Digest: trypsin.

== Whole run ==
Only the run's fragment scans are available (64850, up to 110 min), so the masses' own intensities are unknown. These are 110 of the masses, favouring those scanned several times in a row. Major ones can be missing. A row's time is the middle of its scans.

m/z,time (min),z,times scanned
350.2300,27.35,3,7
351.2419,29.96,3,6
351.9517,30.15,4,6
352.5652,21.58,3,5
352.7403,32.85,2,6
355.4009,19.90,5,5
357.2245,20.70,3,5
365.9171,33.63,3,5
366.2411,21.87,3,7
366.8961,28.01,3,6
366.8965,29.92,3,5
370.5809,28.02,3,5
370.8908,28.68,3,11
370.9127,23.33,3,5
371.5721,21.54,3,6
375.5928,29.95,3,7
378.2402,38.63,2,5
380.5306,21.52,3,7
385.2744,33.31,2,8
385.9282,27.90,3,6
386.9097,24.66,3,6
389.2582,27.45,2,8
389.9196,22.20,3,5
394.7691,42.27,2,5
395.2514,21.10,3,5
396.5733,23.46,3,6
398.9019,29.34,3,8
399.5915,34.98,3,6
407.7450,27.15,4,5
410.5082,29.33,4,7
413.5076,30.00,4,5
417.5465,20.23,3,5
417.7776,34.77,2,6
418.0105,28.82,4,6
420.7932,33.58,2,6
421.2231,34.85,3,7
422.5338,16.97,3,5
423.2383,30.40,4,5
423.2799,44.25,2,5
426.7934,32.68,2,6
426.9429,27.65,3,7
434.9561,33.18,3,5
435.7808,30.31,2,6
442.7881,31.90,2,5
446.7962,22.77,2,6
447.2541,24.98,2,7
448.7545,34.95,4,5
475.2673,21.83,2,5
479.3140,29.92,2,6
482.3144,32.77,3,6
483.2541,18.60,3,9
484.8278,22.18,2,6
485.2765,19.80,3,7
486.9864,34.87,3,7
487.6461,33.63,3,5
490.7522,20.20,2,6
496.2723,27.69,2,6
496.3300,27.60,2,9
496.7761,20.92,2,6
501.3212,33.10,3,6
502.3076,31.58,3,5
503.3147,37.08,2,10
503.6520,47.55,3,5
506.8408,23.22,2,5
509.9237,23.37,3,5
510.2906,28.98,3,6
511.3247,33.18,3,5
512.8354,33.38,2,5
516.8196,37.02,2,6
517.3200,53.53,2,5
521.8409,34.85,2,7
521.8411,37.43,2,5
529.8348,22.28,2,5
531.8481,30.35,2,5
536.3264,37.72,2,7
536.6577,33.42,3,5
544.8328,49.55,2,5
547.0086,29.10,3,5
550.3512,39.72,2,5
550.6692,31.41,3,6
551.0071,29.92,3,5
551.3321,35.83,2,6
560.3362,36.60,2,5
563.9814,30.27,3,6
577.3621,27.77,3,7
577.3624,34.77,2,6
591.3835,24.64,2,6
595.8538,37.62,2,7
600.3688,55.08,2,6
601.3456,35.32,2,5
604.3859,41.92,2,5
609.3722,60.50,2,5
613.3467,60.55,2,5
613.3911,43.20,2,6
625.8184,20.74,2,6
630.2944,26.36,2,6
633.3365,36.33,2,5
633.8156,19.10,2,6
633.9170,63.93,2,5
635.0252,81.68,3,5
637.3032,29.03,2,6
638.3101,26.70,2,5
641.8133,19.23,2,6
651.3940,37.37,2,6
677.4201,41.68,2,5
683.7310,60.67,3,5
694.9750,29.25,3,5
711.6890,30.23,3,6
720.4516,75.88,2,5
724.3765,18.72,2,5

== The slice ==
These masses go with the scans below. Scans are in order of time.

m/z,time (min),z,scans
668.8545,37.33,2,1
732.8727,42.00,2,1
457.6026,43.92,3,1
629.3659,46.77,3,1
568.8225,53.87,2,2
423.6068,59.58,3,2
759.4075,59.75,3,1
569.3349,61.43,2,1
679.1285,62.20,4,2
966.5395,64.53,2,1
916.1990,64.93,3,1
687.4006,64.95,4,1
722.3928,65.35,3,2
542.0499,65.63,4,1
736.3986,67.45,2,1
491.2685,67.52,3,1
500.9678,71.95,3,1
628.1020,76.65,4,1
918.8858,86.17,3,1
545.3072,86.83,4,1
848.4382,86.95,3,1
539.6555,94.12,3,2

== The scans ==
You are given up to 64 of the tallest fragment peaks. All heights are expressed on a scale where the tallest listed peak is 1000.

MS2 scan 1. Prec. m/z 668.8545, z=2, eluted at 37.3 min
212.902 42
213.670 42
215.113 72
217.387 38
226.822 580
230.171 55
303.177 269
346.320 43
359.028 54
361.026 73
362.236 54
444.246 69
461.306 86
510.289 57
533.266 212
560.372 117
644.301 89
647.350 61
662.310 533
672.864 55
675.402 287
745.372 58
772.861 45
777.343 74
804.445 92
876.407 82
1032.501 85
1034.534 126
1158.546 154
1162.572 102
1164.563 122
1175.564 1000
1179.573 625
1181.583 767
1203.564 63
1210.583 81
Interpreted peaks: 303.177 [y3], 533.266 [y5], 662.310 [y6], 777.343 [y7], 876.407 [y8], 362.236 [b1], 461.306 [b2], 560.372 [b3], 675.402 [b4], 804.445 [b5], 1034.534 [b7], 215.113 [y2-NH3], 644.301 [y6-H2O]
Putative IDs:
  [TMTpro]-GVVDETEAGR | 0.99

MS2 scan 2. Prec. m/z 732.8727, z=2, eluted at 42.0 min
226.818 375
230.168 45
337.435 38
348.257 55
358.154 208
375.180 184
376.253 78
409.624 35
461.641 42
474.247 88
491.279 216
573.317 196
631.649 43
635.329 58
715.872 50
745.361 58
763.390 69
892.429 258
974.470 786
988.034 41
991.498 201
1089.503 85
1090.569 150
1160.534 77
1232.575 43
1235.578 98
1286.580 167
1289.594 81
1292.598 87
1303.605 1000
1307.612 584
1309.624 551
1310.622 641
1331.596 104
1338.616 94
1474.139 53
Interpreted peaks: 375.180 [y3], 474.247 [y4], 573.317 [y5], 974.470 [y9], 1089.503 [y10], 376.253 [b1], 491.279 [b2], 635.329 [b4], 763.390 [b5], 892.429 [b6], 991.498 [b7], 1090.569 [b8], 358.154 [y3-NH3], 348.257 [a1]
Putative IDs:
  [TMTpro]-ADGSQEVVPCR | 0.99

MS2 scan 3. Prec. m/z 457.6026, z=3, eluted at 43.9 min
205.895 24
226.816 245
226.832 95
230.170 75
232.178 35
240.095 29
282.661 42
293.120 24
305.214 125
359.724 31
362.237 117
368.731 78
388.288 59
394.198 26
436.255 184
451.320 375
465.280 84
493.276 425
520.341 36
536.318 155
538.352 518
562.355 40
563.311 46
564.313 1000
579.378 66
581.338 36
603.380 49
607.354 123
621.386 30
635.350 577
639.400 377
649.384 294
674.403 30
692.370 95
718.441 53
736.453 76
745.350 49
Interpreted peaks: 451.320 [y1], 538.352 [y2], 639.400 [y3], 736.453 [y4], 368.731 [y4 2+], 362.237 [b1], 493.276 [b2], 564.313 [b3], 635.350 [b4], 520.341 [y2-H2O], 621.386 [y3-H2O], 718.441 [y4-H2O], 359.724 [y4-H2O 2+], 465.280 [a2], 536.318 [a3], 607.354 [a4], 305.214 [tag ion]
Putative IDs:
  [TMTpro]-GMAAPTSK[TMTpro] | 0.99

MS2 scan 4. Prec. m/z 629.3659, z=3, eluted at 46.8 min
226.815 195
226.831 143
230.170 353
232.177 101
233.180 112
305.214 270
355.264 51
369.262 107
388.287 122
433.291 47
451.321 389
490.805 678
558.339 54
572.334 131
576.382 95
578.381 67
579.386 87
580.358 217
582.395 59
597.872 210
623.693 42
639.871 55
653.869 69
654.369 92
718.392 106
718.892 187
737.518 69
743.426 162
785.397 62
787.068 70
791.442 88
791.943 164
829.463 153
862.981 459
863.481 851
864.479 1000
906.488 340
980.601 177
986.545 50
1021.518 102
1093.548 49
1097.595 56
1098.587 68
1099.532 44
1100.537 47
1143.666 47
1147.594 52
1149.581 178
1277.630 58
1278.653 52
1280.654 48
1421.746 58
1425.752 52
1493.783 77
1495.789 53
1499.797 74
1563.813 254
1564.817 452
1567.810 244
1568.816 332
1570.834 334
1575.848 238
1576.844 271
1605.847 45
Interpreted peaks: 451.321 [y1], 580.358 [y2], 743.426 [y3], 906.488 [y4], 1021.518 [y5], 1149.581 [y7], 737.518 [b1], 369.262 [b1 2+], 433.291 [b3 2+], 980.601 [b4], 490.805 [b4 2+], 1143.666 [b5], 572.334 [b5 2+], 653.869 [b6 2+], 718.392 [b7 2+], 623.693 [precursor-NH3 3+], 305.214 [tag ion], 654.369 [b6 2+ 13C]
Putative IDs:
  [TMTpro]-K[TMTpro]GADYYEK[TMTpro] | 0.99

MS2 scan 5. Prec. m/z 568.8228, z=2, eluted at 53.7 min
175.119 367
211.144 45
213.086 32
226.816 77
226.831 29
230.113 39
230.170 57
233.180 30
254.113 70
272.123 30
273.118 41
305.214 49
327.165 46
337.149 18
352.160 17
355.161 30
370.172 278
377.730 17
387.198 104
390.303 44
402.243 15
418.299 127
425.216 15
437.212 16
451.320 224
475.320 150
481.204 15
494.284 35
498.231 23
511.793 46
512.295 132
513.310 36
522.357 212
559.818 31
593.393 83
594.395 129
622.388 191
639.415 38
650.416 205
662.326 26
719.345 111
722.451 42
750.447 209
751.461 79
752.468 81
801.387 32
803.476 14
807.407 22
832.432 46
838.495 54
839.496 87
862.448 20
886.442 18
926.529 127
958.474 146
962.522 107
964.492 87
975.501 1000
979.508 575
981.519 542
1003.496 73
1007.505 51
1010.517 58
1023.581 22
Interpreted peaks: 175.119 [y1], 387.198 [y3], 662.326 [y5], 719.345 [y6], 418.299 [b1], 475.320 [b2], 622.388 [b3], 750.447 [b4], 962.522 [b6], 273.118 [y2-NH3], 370.172 [y3-NH3], 498.231 [y4-NH3], 390.303 [a1], 594.395 [a3], 722.451 [a4], 559.818 [precursor-H2O 2+], 305.214 [tag ion]
Putative IDs:
  [TMTpro]-LGFQPDR | 0.95

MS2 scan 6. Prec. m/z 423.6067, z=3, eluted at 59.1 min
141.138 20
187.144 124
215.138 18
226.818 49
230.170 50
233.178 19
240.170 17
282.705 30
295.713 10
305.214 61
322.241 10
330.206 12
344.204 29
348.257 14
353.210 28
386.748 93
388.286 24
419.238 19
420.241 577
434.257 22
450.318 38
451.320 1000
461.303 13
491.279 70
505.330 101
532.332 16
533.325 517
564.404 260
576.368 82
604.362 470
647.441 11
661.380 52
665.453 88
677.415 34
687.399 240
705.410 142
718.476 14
Interpreted peaks: nothing assigned
Putative IDs: no peptide assigned

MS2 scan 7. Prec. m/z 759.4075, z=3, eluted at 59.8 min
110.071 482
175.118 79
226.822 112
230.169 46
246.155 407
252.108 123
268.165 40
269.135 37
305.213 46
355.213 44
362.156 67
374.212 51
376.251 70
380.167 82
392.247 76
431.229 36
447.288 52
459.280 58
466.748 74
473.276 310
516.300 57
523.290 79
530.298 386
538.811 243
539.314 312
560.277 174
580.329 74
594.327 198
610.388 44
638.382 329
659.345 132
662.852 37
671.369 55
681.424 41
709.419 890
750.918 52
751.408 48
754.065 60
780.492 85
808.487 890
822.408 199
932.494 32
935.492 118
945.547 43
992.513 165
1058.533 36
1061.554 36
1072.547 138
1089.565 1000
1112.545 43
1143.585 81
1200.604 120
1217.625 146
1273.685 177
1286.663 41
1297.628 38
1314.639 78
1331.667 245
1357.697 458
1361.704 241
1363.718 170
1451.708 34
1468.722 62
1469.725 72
Interpreted peaks: 175.118 [y1], 246.155 [y2], 374.212 [y3], 560.277 [y5], 659.345 [y6], 822.408 [y7], 935.492 [y8], 992.513 [y9], 1089.565 [y10], 1217.625 [y11], 1331.667 [y12], 1468.722 [y13], 392.247 [b1], 539.314 [b2], 638.382 [b3], 709.419 [b4], 808.487 [b5], 945.547 [b6], 473.276 [b6 2+], 530.298 [b7 2+], 594.327 [b8 2+], 671.369 [b10 2+], 1072.547 [y10-NH3], 1200.604 [y11-NH3], 1314.639 [y12-NH3], 1451.708 [y13-NH3], 662.852 [b10-NH3 2+], 610.388 [a3], 681.424 [a4], 780.492 [a5], 252.108 [HN internal], 268.165 [PGL internal], 380.167 [HNQ internal], 431.229 [PGLY internal], 110.071 [immonium H], 305.213 [tag ion], 1469.725 [y13 13C]
Putative IDs:
  [TMTpro]-SFVAVHNQPGLYVGQ[Deamidated]QAR | 0.80
  [TMTpro]-SFVAVHNQPGLYVGQQ[Deamidated]AR | 0.15
Localization is not certain.

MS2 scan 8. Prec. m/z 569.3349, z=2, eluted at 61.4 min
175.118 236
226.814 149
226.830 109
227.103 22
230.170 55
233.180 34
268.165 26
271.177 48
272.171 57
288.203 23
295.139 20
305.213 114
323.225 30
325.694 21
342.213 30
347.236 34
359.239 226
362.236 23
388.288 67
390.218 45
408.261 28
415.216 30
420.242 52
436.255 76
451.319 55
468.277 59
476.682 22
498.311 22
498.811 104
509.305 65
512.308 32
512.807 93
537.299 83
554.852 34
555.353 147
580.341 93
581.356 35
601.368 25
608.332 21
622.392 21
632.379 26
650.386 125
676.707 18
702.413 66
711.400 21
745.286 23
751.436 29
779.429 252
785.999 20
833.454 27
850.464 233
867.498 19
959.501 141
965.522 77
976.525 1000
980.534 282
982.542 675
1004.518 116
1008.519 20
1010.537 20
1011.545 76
Interpreted peaks: 175.118 [y1], 288.203 [y2], 359.239 [y3], 601.368 [y5], 702.413 [y6], 436.255 [b1], 537.299 [b2], 650.386 [b3], 779.429 [b4], 850.464 [b5], 271.177 [y2-NH3], 342.213 [y3-NH3], 632.379 [b3-H2O], 408.261 [a1], 509.305 [a2], 622.392 [a3], 751.436 [a4], 415.216 [TLEA internal], 305.213 [tag ion]
Putative IDs:
  [TMTpro]-MTLEAIR | 0.99

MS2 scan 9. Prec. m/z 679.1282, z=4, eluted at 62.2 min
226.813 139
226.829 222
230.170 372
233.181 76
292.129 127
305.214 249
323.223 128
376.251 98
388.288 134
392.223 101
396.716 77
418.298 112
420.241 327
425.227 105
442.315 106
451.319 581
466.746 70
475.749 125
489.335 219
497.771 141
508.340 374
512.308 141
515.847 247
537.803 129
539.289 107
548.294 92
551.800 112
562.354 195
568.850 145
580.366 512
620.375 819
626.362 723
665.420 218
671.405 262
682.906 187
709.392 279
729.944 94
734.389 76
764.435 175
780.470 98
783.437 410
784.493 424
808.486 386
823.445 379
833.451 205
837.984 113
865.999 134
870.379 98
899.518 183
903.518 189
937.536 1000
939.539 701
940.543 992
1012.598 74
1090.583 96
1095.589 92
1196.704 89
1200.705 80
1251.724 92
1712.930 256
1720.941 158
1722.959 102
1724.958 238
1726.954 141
Interpreted peaks: 451.319 [y1], 442.315 [y2 2+], 515.847 [y3 2+], 580.366 [y4 2+], 665.420 [y6 2+], 729.944 [y7 2+], 780.470 [y8 2+], 837.984 [y9 2+], 418.298 [b1], 562.354 [b3], 709.392 [b4], 305.214 [tag ion]
Putative IDs:
  [TMTpro]-LSGM[Oxidation]TGTADTEAVEFK[TMTpro]K[TMTpro] | 0.99
Further peaks fit a co-eluting peptide: [TMTpro]-DGNK[TMTpro]LDLYGK[TMTpro] (3+), giving 508.340 [y2], 671.405 [y3], 784.493 [y4], 899.518 [y5], 1012.598 [y6], 1251.724 [b6]

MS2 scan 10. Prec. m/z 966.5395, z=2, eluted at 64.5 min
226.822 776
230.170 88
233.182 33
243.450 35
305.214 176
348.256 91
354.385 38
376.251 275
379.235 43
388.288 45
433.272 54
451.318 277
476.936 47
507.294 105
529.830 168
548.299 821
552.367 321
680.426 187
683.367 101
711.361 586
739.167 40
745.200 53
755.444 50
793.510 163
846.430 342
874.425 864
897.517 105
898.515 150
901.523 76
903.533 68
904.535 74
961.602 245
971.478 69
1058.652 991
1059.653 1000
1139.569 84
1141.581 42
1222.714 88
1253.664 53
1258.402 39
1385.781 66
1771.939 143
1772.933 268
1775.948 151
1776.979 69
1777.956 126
Interpreted peaks: 451.318 [y1], 552.367 [y2], 680.426 [y3], 793.510 [y4], 961.602 [y6], 1058.652 [y7], 529.830 [y7 2+], 376.251 [b1], 433.272 [b2], 548.299 [b3], 711.361 [b4], 874.425 [b5], 971.478 [b6], 1139.569 [b8], 348.256 [a1], 683.367 [a4], 846.430 [a5], 379.235 [PPAL internal], 507.294 [PPALQ internal], 305.214 [tag ion], 1059.653 [y7 13C]
Putative IDs:
  [TMTpro]-AGDYYPPALQTK[TMTpro] | 0.99

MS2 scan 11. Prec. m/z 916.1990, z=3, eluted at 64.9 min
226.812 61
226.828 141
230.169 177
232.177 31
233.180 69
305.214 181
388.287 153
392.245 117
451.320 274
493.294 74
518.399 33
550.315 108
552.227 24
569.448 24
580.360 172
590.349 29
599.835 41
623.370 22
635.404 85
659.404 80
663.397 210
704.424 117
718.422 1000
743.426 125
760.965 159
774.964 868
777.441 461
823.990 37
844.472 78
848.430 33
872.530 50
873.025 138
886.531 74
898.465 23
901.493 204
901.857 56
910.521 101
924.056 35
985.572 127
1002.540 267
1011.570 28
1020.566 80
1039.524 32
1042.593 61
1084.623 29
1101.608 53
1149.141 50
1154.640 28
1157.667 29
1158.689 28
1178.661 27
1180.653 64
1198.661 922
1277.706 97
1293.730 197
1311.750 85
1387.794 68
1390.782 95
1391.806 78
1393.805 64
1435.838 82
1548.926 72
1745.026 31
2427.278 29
Interpreted peaks: 451.320 [y1], 580.360 [y2], 743.426 [y3], 844.472 [y4], 901.493 [y5], 1002.540 [y6], 1101.608 [y7], 1198.661 [y8], 599.835 [y8 2+], 1311.750 [y9], 872.530 [y10 2+], 985.572 [y12 2+], 1042.593 [y13 2+], 392.245 [b1], 493.294 [b2], 550.315 [b3], 663.397 [b4], 777.441 [b5], 1435.838 [b8], 718.422 [b8 2+], 1548.926 [b9], 774.964 [b9 2+], 873.025 [b11 2+], 1180.653 [y8-H2O], 1293.730 [y9-H2O], 635.404 [a4], 910.521 [precursor-NH3 3+], 659.404 [PEK[TMTpro] internal], 305.214 [tag ion]
Putative IDs:
  [TMTpro]-STGINPEK[TMTpro]IPVTGTYEK[TMTpro] | 0.99

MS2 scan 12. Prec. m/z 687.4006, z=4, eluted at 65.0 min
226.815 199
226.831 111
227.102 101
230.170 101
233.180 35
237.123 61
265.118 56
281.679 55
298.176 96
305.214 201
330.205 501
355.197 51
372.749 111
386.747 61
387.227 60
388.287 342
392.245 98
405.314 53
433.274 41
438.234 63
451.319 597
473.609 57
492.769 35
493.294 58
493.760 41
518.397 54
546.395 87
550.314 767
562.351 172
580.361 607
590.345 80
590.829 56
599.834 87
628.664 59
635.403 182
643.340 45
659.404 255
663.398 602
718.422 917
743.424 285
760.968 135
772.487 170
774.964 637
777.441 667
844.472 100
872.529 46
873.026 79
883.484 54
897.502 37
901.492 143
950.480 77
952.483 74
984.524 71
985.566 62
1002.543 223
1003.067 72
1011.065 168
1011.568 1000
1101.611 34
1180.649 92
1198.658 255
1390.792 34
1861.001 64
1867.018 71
Same neutral mass as scan 11, in a different charge state and at about the same time. Shared peaks include scan 11's y4, y5, y6, y7, y8, y8 2+, y10 2+ and y12 2+.
Interpreted peaks: 451.319 [y1], 580.361 [y2], 743.424 [y3], 844.472 [y4], 901.492 [y5], 1002.543 [y6], 1101.611 [y7], 1198.658 [y8], 599.834 [y8 2+], 872.529 [y10 2+], 985.566 [y12 2+], 392.245 [b1], 493.294 [b2], 550.314 [b3], 663.398 [b4], 777.441 [b5], 718.422 [b8 2+], 774.964 [b9 2+], 873.026 [b11 2+], 562.351 [y2-H2O], 281.679 [y2-H2O 2+], 883.484 [y5-H2O], 984.524 [y6-H2O], 492.769 [y6-H2O 2+], 1180.649 [y8-H2O], 590.829 [y8-H2O 2+], 635.403 [a4], 227.102 [PE internal], 237.123 [TY-CO internal], 265.118 [TY internal], 298.176 [PVT internal], 355.197 [PVTG internal], 518.397 [K[TMTpro]I-CO internal], 546.395 [K[TMTpro]I internal], 659.404 [PEK[TMTpro] internal], 772.487 [PEK[TMTpro]I internal], 305.214 [tag ion]
Putative IDs:
  [TMTpro]-STGINPEK[TMTpro]IPVTGTYEK[TMTpro] | 0.99

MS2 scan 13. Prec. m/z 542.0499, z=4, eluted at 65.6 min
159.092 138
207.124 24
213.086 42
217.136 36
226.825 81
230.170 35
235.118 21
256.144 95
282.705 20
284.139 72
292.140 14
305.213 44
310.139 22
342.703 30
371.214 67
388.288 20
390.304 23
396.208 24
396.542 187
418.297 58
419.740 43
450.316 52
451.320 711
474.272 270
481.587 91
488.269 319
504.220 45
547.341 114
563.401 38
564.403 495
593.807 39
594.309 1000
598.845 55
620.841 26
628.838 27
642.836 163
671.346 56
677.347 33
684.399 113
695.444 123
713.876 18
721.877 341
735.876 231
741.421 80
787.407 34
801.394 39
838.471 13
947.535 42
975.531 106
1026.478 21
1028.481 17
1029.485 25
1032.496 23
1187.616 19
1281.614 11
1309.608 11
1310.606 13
Interpreted peaks: 451.320 [y1], 564.403 [y2], 282.705 [y2 2+], 695.444 [y3], 418.297 [b1], 547.341 [b2], 684.399 [b3], 342.703 [b3 2+], 741.421 [b4], 371.214 [b4 2+], 838.471 [b5], 419.740 [b5 2+], 975.531 [b6], 488.269 [b6 2+], 1187.616 [b8], 594.309 [b8 2+], 396.542 [b8 3+], 642.836 [b9 2+], 735.876 [b10 2+], 801.394 [b11 2+], 390.304 [a1], 947.535 [a6], 207.124 [PH-CO internal], 213.086 [PD internal], 235.118 [PH internal], 256.144 [PW-CO internal], 284.139 [PW internal], 292.140 [HGP internal], 310.139 [PDP internal], 159.092 [immonium W], 305.213 [tag ion]
Putative IDs:
  [TMTpro]-LEHGPHPDPWMLK[TMTpro] | 0.99

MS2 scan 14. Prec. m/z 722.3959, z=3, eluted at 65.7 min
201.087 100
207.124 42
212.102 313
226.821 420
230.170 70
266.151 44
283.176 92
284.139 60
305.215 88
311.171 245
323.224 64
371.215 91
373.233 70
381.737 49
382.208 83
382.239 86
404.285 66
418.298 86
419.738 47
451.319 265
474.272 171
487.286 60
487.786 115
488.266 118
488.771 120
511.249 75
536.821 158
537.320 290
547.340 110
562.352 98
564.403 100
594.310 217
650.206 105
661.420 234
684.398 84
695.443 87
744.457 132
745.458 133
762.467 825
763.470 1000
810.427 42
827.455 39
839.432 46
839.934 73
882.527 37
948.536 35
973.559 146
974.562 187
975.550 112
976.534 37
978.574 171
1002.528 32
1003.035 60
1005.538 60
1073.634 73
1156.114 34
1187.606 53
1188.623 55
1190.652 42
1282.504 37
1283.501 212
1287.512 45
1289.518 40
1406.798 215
The same neutral mass as scan 13, at another charge and at about the same time. Recurring here: that scan's b4 2+, b5 2+, b6 2+, b8, b8 2+, y1, y2 and y3.
Interpreted peaks: 451.319 [y1], 564.403 [y2], 695.443 [y3], 978.574 [y5], 1190.652 [y7], 418.298 [b1], 547.340 [b2], 684.398 [b3], 371.215 [b4 2+], 419.738 [b5 2+], 488.266 [b6 2+], 1187.606 [b8], 594.310 [b8 2+], 305.215 [tag ion], 488.771 [b6 2+ 13C]
Putative IDs:
  [TMTpro]-LEHGPHPDPWMLK[TMTpro] | 0.99

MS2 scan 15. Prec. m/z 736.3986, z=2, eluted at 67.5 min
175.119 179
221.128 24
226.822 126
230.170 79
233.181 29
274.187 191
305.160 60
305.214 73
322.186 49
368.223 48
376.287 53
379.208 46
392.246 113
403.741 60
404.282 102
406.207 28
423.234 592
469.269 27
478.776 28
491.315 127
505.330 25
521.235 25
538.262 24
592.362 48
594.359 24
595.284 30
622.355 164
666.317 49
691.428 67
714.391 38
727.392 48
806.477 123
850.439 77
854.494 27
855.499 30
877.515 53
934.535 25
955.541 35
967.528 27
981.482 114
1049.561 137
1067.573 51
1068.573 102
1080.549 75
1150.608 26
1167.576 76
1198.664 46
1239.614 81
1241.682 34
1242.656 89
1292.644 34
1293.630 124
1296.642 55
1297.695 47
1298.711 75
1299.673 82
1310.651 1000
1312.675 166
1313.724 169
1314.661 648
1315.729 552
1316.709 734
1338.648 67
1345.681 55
Interpreted peaks: 175.119 [y1], 322.186 [y2], 423.234 [y3], 538.262 [y4], 595.284 [y5], 666.317 [y6], 850.439 [y8], 981.482 [y9], 1080.549 [y10], 392.246 [b1], 491.315 [b2], 622.355 [b3], 806.477 [b5], 877.515 [b6], 934.535 [b7], 1049.561 [b8], 1150.608 [b9], 305.160 [y2-NH3], 406.207 [y3-NH3], 521.235 [y4-NH3], 594.359 [a3], 727.392 [precursor-H2O 2+], 305.214 [tag ion]
Putative IDs:
  [TMTpro]-SVMLAAGDTFR | 0.99
Further peaks fit a co-eluting peptide: [TMTpro]-VTSVYTLEVR (2+), giving 274.187 [y2], 505.330 [b2], 592.362 [b3], 691.428 [b4], 854.494 [b5], 955.541 [b6], 1067.573 [y9]

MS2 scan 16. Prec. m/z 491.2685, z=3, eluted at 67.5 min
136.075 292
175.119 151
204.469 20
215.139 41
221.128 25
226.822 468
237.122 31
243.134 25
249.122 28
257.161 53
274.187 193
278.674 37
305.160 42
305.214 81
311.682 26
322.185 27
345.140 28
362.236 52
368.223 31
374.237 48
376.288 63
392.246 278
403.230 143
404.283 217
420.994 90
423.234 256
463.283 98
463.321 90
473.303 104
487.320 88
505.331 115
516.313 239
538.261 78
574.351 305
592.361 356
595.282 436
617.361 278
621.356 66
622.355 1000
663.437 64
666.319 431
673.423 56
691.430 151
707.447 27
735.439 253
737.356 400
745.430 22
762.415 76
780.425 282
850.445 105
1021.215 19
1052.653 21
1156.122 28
Same neutral mass as scan 15, at another charge and at about the same time. Shared peaks include scan 15's b3, y1, y2, y3, y4, y5, y6 and y8.
Interpreted peaks: 175.119 [y1], 322.185 [y2], 423.234 [y3], 538.261 [y4], 595.282 [y5], 666.319 [y6], 737.356 [y7], 850.445 [y8], 392.246 [b1], 622.355 [b3], 735.439 [b4], 305.160 [y2-NH3], 473.303 [b2-H2O], 463.321 [a2], 707.447 [a4], 221.128 [TF-CO internal], 249.122 [TF internal], 345.140 [AGDT internal], 305.214 [tag ion]
Putative IDs:
  [TMTpro]-SVMLAAGDTFR | 0.99
Further peaks fit a co-eluting peptide: [TMTpro]-VTSVYTLEVR (3+), giving 274.187 [y2], 403.230 [y3], 505.331 [b2], 516.313 [y4], 592.361 [b3], 617.361 [y5], 691.430 [b4], 780.425 [y6]

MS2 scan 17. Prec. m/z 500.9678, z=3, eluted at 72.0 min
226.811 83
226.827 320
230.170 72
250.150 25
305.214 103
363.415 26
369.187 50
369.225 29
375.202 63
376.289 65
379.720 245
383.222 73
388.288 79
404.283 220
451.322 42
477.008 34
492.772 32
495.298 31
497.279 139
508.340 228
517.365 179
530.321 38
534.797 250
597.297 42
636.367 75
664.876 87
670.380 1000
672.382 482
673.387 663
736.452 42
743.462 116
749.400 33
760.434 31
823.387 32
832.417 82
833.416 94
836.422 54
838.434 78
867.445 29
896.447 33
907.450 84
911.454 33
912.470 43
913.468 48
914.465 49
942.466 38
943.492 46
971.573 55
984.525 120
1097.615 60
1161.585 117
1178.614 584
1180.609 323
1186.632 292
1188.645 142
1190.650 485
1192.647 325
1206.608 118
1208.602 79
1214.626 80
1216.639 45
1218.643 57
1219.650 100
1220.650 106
Interpreted peaks: nothing assigned
Putative IDs: unidentified

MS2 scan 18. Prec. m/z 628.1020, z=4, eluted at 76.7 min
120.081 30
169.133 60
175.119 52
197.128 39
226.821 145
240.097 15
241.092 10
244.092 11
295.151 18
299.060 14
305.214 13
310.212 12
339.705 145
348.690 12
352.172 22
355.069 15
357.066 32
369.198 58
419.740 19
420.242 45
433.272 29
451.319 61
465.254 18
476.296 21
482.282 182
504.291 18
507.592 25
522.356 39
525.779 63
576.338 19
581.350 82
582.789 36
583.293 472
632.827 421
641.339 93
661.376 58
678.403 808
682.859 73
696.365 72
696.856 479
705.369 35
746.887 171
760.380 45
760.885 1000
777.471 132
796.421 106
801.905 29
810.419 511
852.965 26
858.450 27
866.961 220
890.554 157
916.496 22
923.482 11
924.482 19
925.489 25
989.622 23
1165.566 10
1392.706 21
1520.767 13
Interpreted peaks: 175.119 [y1], 369.198 [y3], 482.282 [y4], 581.350 [y5], 678.403 [y6], 339.705 [y6 2+], 777.471 [y7], 890.554 [y8], 989.622 [y9], 420.242 [b1], 419.740 [b4 2+], 525.779 [b6 2+], 583.293 [b7 2+], 632.827 [b8 2+], 1392.706 [b9], 696.856 [b9 2+], 1520.767 [b10], 760.885 [b10 2+], 810.419 [b11 2+], 866.961 [b12 2+], 916.496 [b13 2+], 295.151 [y2-NH3], 352.172 [y3-NH3], 465.254 [y4-NH3], 661.376 [y6-NH3], 801.905 [b11-NH3 2+], 858.450 [b12-NH3 2+], 169.133 [VP-CO internal], 197.128 [VP internal], 310.212 [LVP internal], 504.291 [PVLGH internal], 305.214 [tag ion]
Putative IDs:
  [TMTpro]-DYVRPDDVQQVLVPVLGHR | 0.99

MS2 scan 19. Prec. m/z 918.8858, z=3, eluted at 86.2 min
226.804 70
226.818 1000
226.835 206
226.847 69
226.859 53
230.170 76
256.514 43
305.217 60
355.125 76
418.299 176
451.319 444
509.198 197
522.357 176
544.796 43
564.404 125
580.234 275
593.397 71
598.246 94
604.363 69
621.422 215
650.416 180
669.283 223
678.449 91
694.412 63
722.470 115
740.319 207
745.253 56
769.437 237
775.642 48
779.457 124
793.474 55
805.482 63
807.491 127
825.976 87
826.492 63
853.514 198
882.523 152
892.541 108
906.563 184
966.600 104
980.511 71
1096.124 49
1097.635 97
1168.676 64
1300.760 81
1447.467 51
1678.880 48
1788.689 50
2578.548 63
Interpreted peaks: 451.319 [y1], 564.404 [y2], 678.449 [y3], 793.474 [y4], 892.541 [y5], 604.363 [b3], 769.437 [b9 2+], 825.976 [b10 2+], 882.523 [b11 2+], 1096.124 [b15 2+], 305.217 [tag ion]
Putative IDs:
  [TMTpro]-ALN[Deamidated]DK[TMTpro]GITDILVVDNLK[TMTpro] | 0.90

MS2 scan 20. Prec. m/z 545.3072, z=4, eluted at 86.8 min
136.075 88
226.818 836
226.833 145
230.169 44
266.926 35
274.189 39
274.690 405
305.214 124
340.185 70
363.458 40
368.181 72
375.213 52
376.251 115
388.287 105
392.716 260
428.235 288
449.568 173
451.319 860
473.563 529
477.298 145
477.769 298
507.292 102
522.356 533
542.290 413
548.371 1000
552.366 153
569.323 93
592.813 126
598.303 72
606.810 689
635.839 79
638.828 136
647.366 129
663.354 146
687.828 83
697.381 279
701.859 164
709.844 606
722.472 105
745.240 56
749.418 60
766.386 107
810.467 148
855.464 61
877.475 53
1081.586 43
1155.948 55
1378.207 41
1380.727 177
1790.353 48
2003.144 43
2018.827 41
Interpreted peaks: 451.319 [y1], 522.356 [y2], 722.472 [y4], 647.366 [b3], 392.716 [b4 2+], 855.464 [b5], 428.235 [b5 2+], 477.769 [b6 2+], 542.290 [b7 2+], 606.810 [b8 2+], 663.354 [b9 2+], 598.303 [b8-NH3 2+], 305.214 [tag ion]
Putative IDs:
  [TMTpro]-EVNHAVEEIMSLAK[TMTpro] | 0.99

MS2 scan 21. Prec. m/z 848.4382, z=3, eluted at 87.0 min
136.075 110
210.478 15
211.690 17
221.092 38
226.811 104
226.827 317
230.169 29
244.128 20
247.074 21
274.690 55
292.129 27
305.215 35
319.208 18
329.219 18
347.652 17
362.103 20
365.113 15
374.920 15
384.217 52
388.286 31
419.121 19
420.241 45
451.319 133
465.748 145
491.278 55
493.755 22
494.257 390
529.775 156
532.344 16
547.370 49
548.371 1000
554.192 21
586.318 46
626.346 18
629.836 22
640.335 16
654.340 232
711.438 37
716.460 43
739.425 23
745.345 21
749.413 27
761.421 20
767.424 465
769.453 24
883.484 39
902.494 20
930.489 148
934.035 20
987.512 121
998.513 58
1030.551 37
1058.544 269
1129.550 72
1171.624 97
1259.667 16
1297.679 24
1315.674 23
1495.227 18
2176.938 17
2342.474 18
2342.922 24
Interpreted peaks: 451.319 [y1], 548.371 [y2], 274.690 [y2 2+], 711.438 [y3], 883.484 [y5], 998.513 [y6], 1129.550 [y7], 420.241 [b1], 491.278 [b2], 654.340 [b3], 767.424 [b4], 930.489 [b5], 987.512 [b6], 1058.544 [b7], 1171.624 [b8], 1315.674 [b10], 749.413 [b4-H2O], 1297.679 [b10-H2O], 626.346 [a3], 739.425 [a4], 902.494 [a5], 1030.551 [a7], 221.092 [YG internal], 244.128 [SGV internal], 247.074 [MD internal], 292.129 [YGA internal], 362.103 [MDD internal], 419.121 [MDDG internal], 136.075 [immonium Y], 305.215 [tag ion]
Putative IDs:
  [TMTpro]-DAYLYGALSGVMDDGYPK[TMTpro] | 0.99

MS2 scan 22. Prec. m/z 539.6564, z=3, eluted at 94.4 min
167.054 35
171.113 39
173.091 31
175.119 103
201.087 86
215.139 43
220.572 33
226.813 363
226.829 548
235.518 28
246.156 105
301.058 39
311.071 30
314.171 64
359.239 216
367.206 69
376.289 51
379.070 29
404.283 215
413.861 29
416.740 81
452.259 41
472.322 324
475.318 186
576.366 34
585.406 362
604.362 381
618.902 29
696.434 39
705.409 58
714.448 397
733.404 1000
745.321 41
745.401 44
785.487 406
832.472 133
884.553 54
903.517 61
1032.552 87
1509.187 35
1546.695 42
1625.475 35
Interpreted peaks: 175.119 [y1], 246.156 [y2], 359.239 [y3], 472.322 [y4], 585.406 [y5], 714.448 [y6], 785.487 [y7], 884.553 [y8], 404.283 [b1], 475.318 [b2], 604.362 [b3], 733.404 [b4], 832.472 [b5], 903.517 [b6], 1032.552 [b7], 696.434 [y6-H2O], 376.289 [a1], 576.366 [a3], 705.409 [a4], 171.113 [VA internal], 173.091 [AE-CO internal], 201.087 [AE internal], 314.171 [AEL internal]
Putative IDs:
  [TMTpro]-VAEEVAELLLAR | 0.99

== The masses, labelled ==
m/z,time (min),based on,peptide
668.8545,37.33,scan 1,[TMTpro]-GVVDETEAGR
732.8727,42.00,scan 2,[TMTpro]-ADGSQEVVPCR
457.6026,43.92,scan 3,[TMTpro]-GMAAPTSK[TMTpro]
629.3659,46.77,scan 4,[TMTpro]-K[TMTpro]GADYYEK[TMTpro]
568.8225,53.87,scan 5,[TMTpro]-LGFQPDR
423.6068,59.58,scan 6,not assigned
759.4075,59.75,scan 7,[TMTpro]-SFVAVHNQPGLYVGQ[Deamidated]QAR (site uncertain)
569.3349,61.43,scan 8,[TMTpro]-MTLEAIR
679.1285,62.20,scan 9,[TMTpro]-LSGM[Oxidation]TGTADTEAVEFK[TMTpro]K[TMTpro]
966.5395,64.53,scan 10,[TMTpro]-AGDYYPPALQTK[TMTpro]
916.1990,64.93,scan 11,[TMTpro]-STGINPEK[TMTpro]IPVTGTYEK[TMTpro]
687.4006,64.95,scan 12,[TMTpro]-STGINPEK[TMTpro]IPVTGTYEK[TMTpro]
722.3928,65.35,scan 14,[TMTpro]-LEHGPHPDPWMLK[TMTpro]
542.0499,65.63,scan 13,[TMTpro]-LEHGPHPDPWMLK[TMTpro]
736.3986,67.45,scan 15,[TMTpro]-SVMLAAGDTFR
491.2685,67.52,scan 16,[TMTpro]-SVMLAAGDTFR
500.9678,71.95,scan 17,not assigned
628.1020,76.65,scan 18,[TMTpro]-DYVRPDDVQQVLVPVLGHR
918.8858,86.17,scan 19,[TMTpro]-ALN[Deamidated]DK[TMTpro]GITDILVVDNLK[TMTpro]
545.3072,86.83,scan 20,[TMTpro]-EVNHAVEEIMSLAK[TMTpro]
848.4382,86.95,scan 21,[TMTpro]-DAYLYGALSGVMDDGYPK[TMTpro]
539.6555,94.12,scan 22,[TMTpro]-VAEEVAELLLAR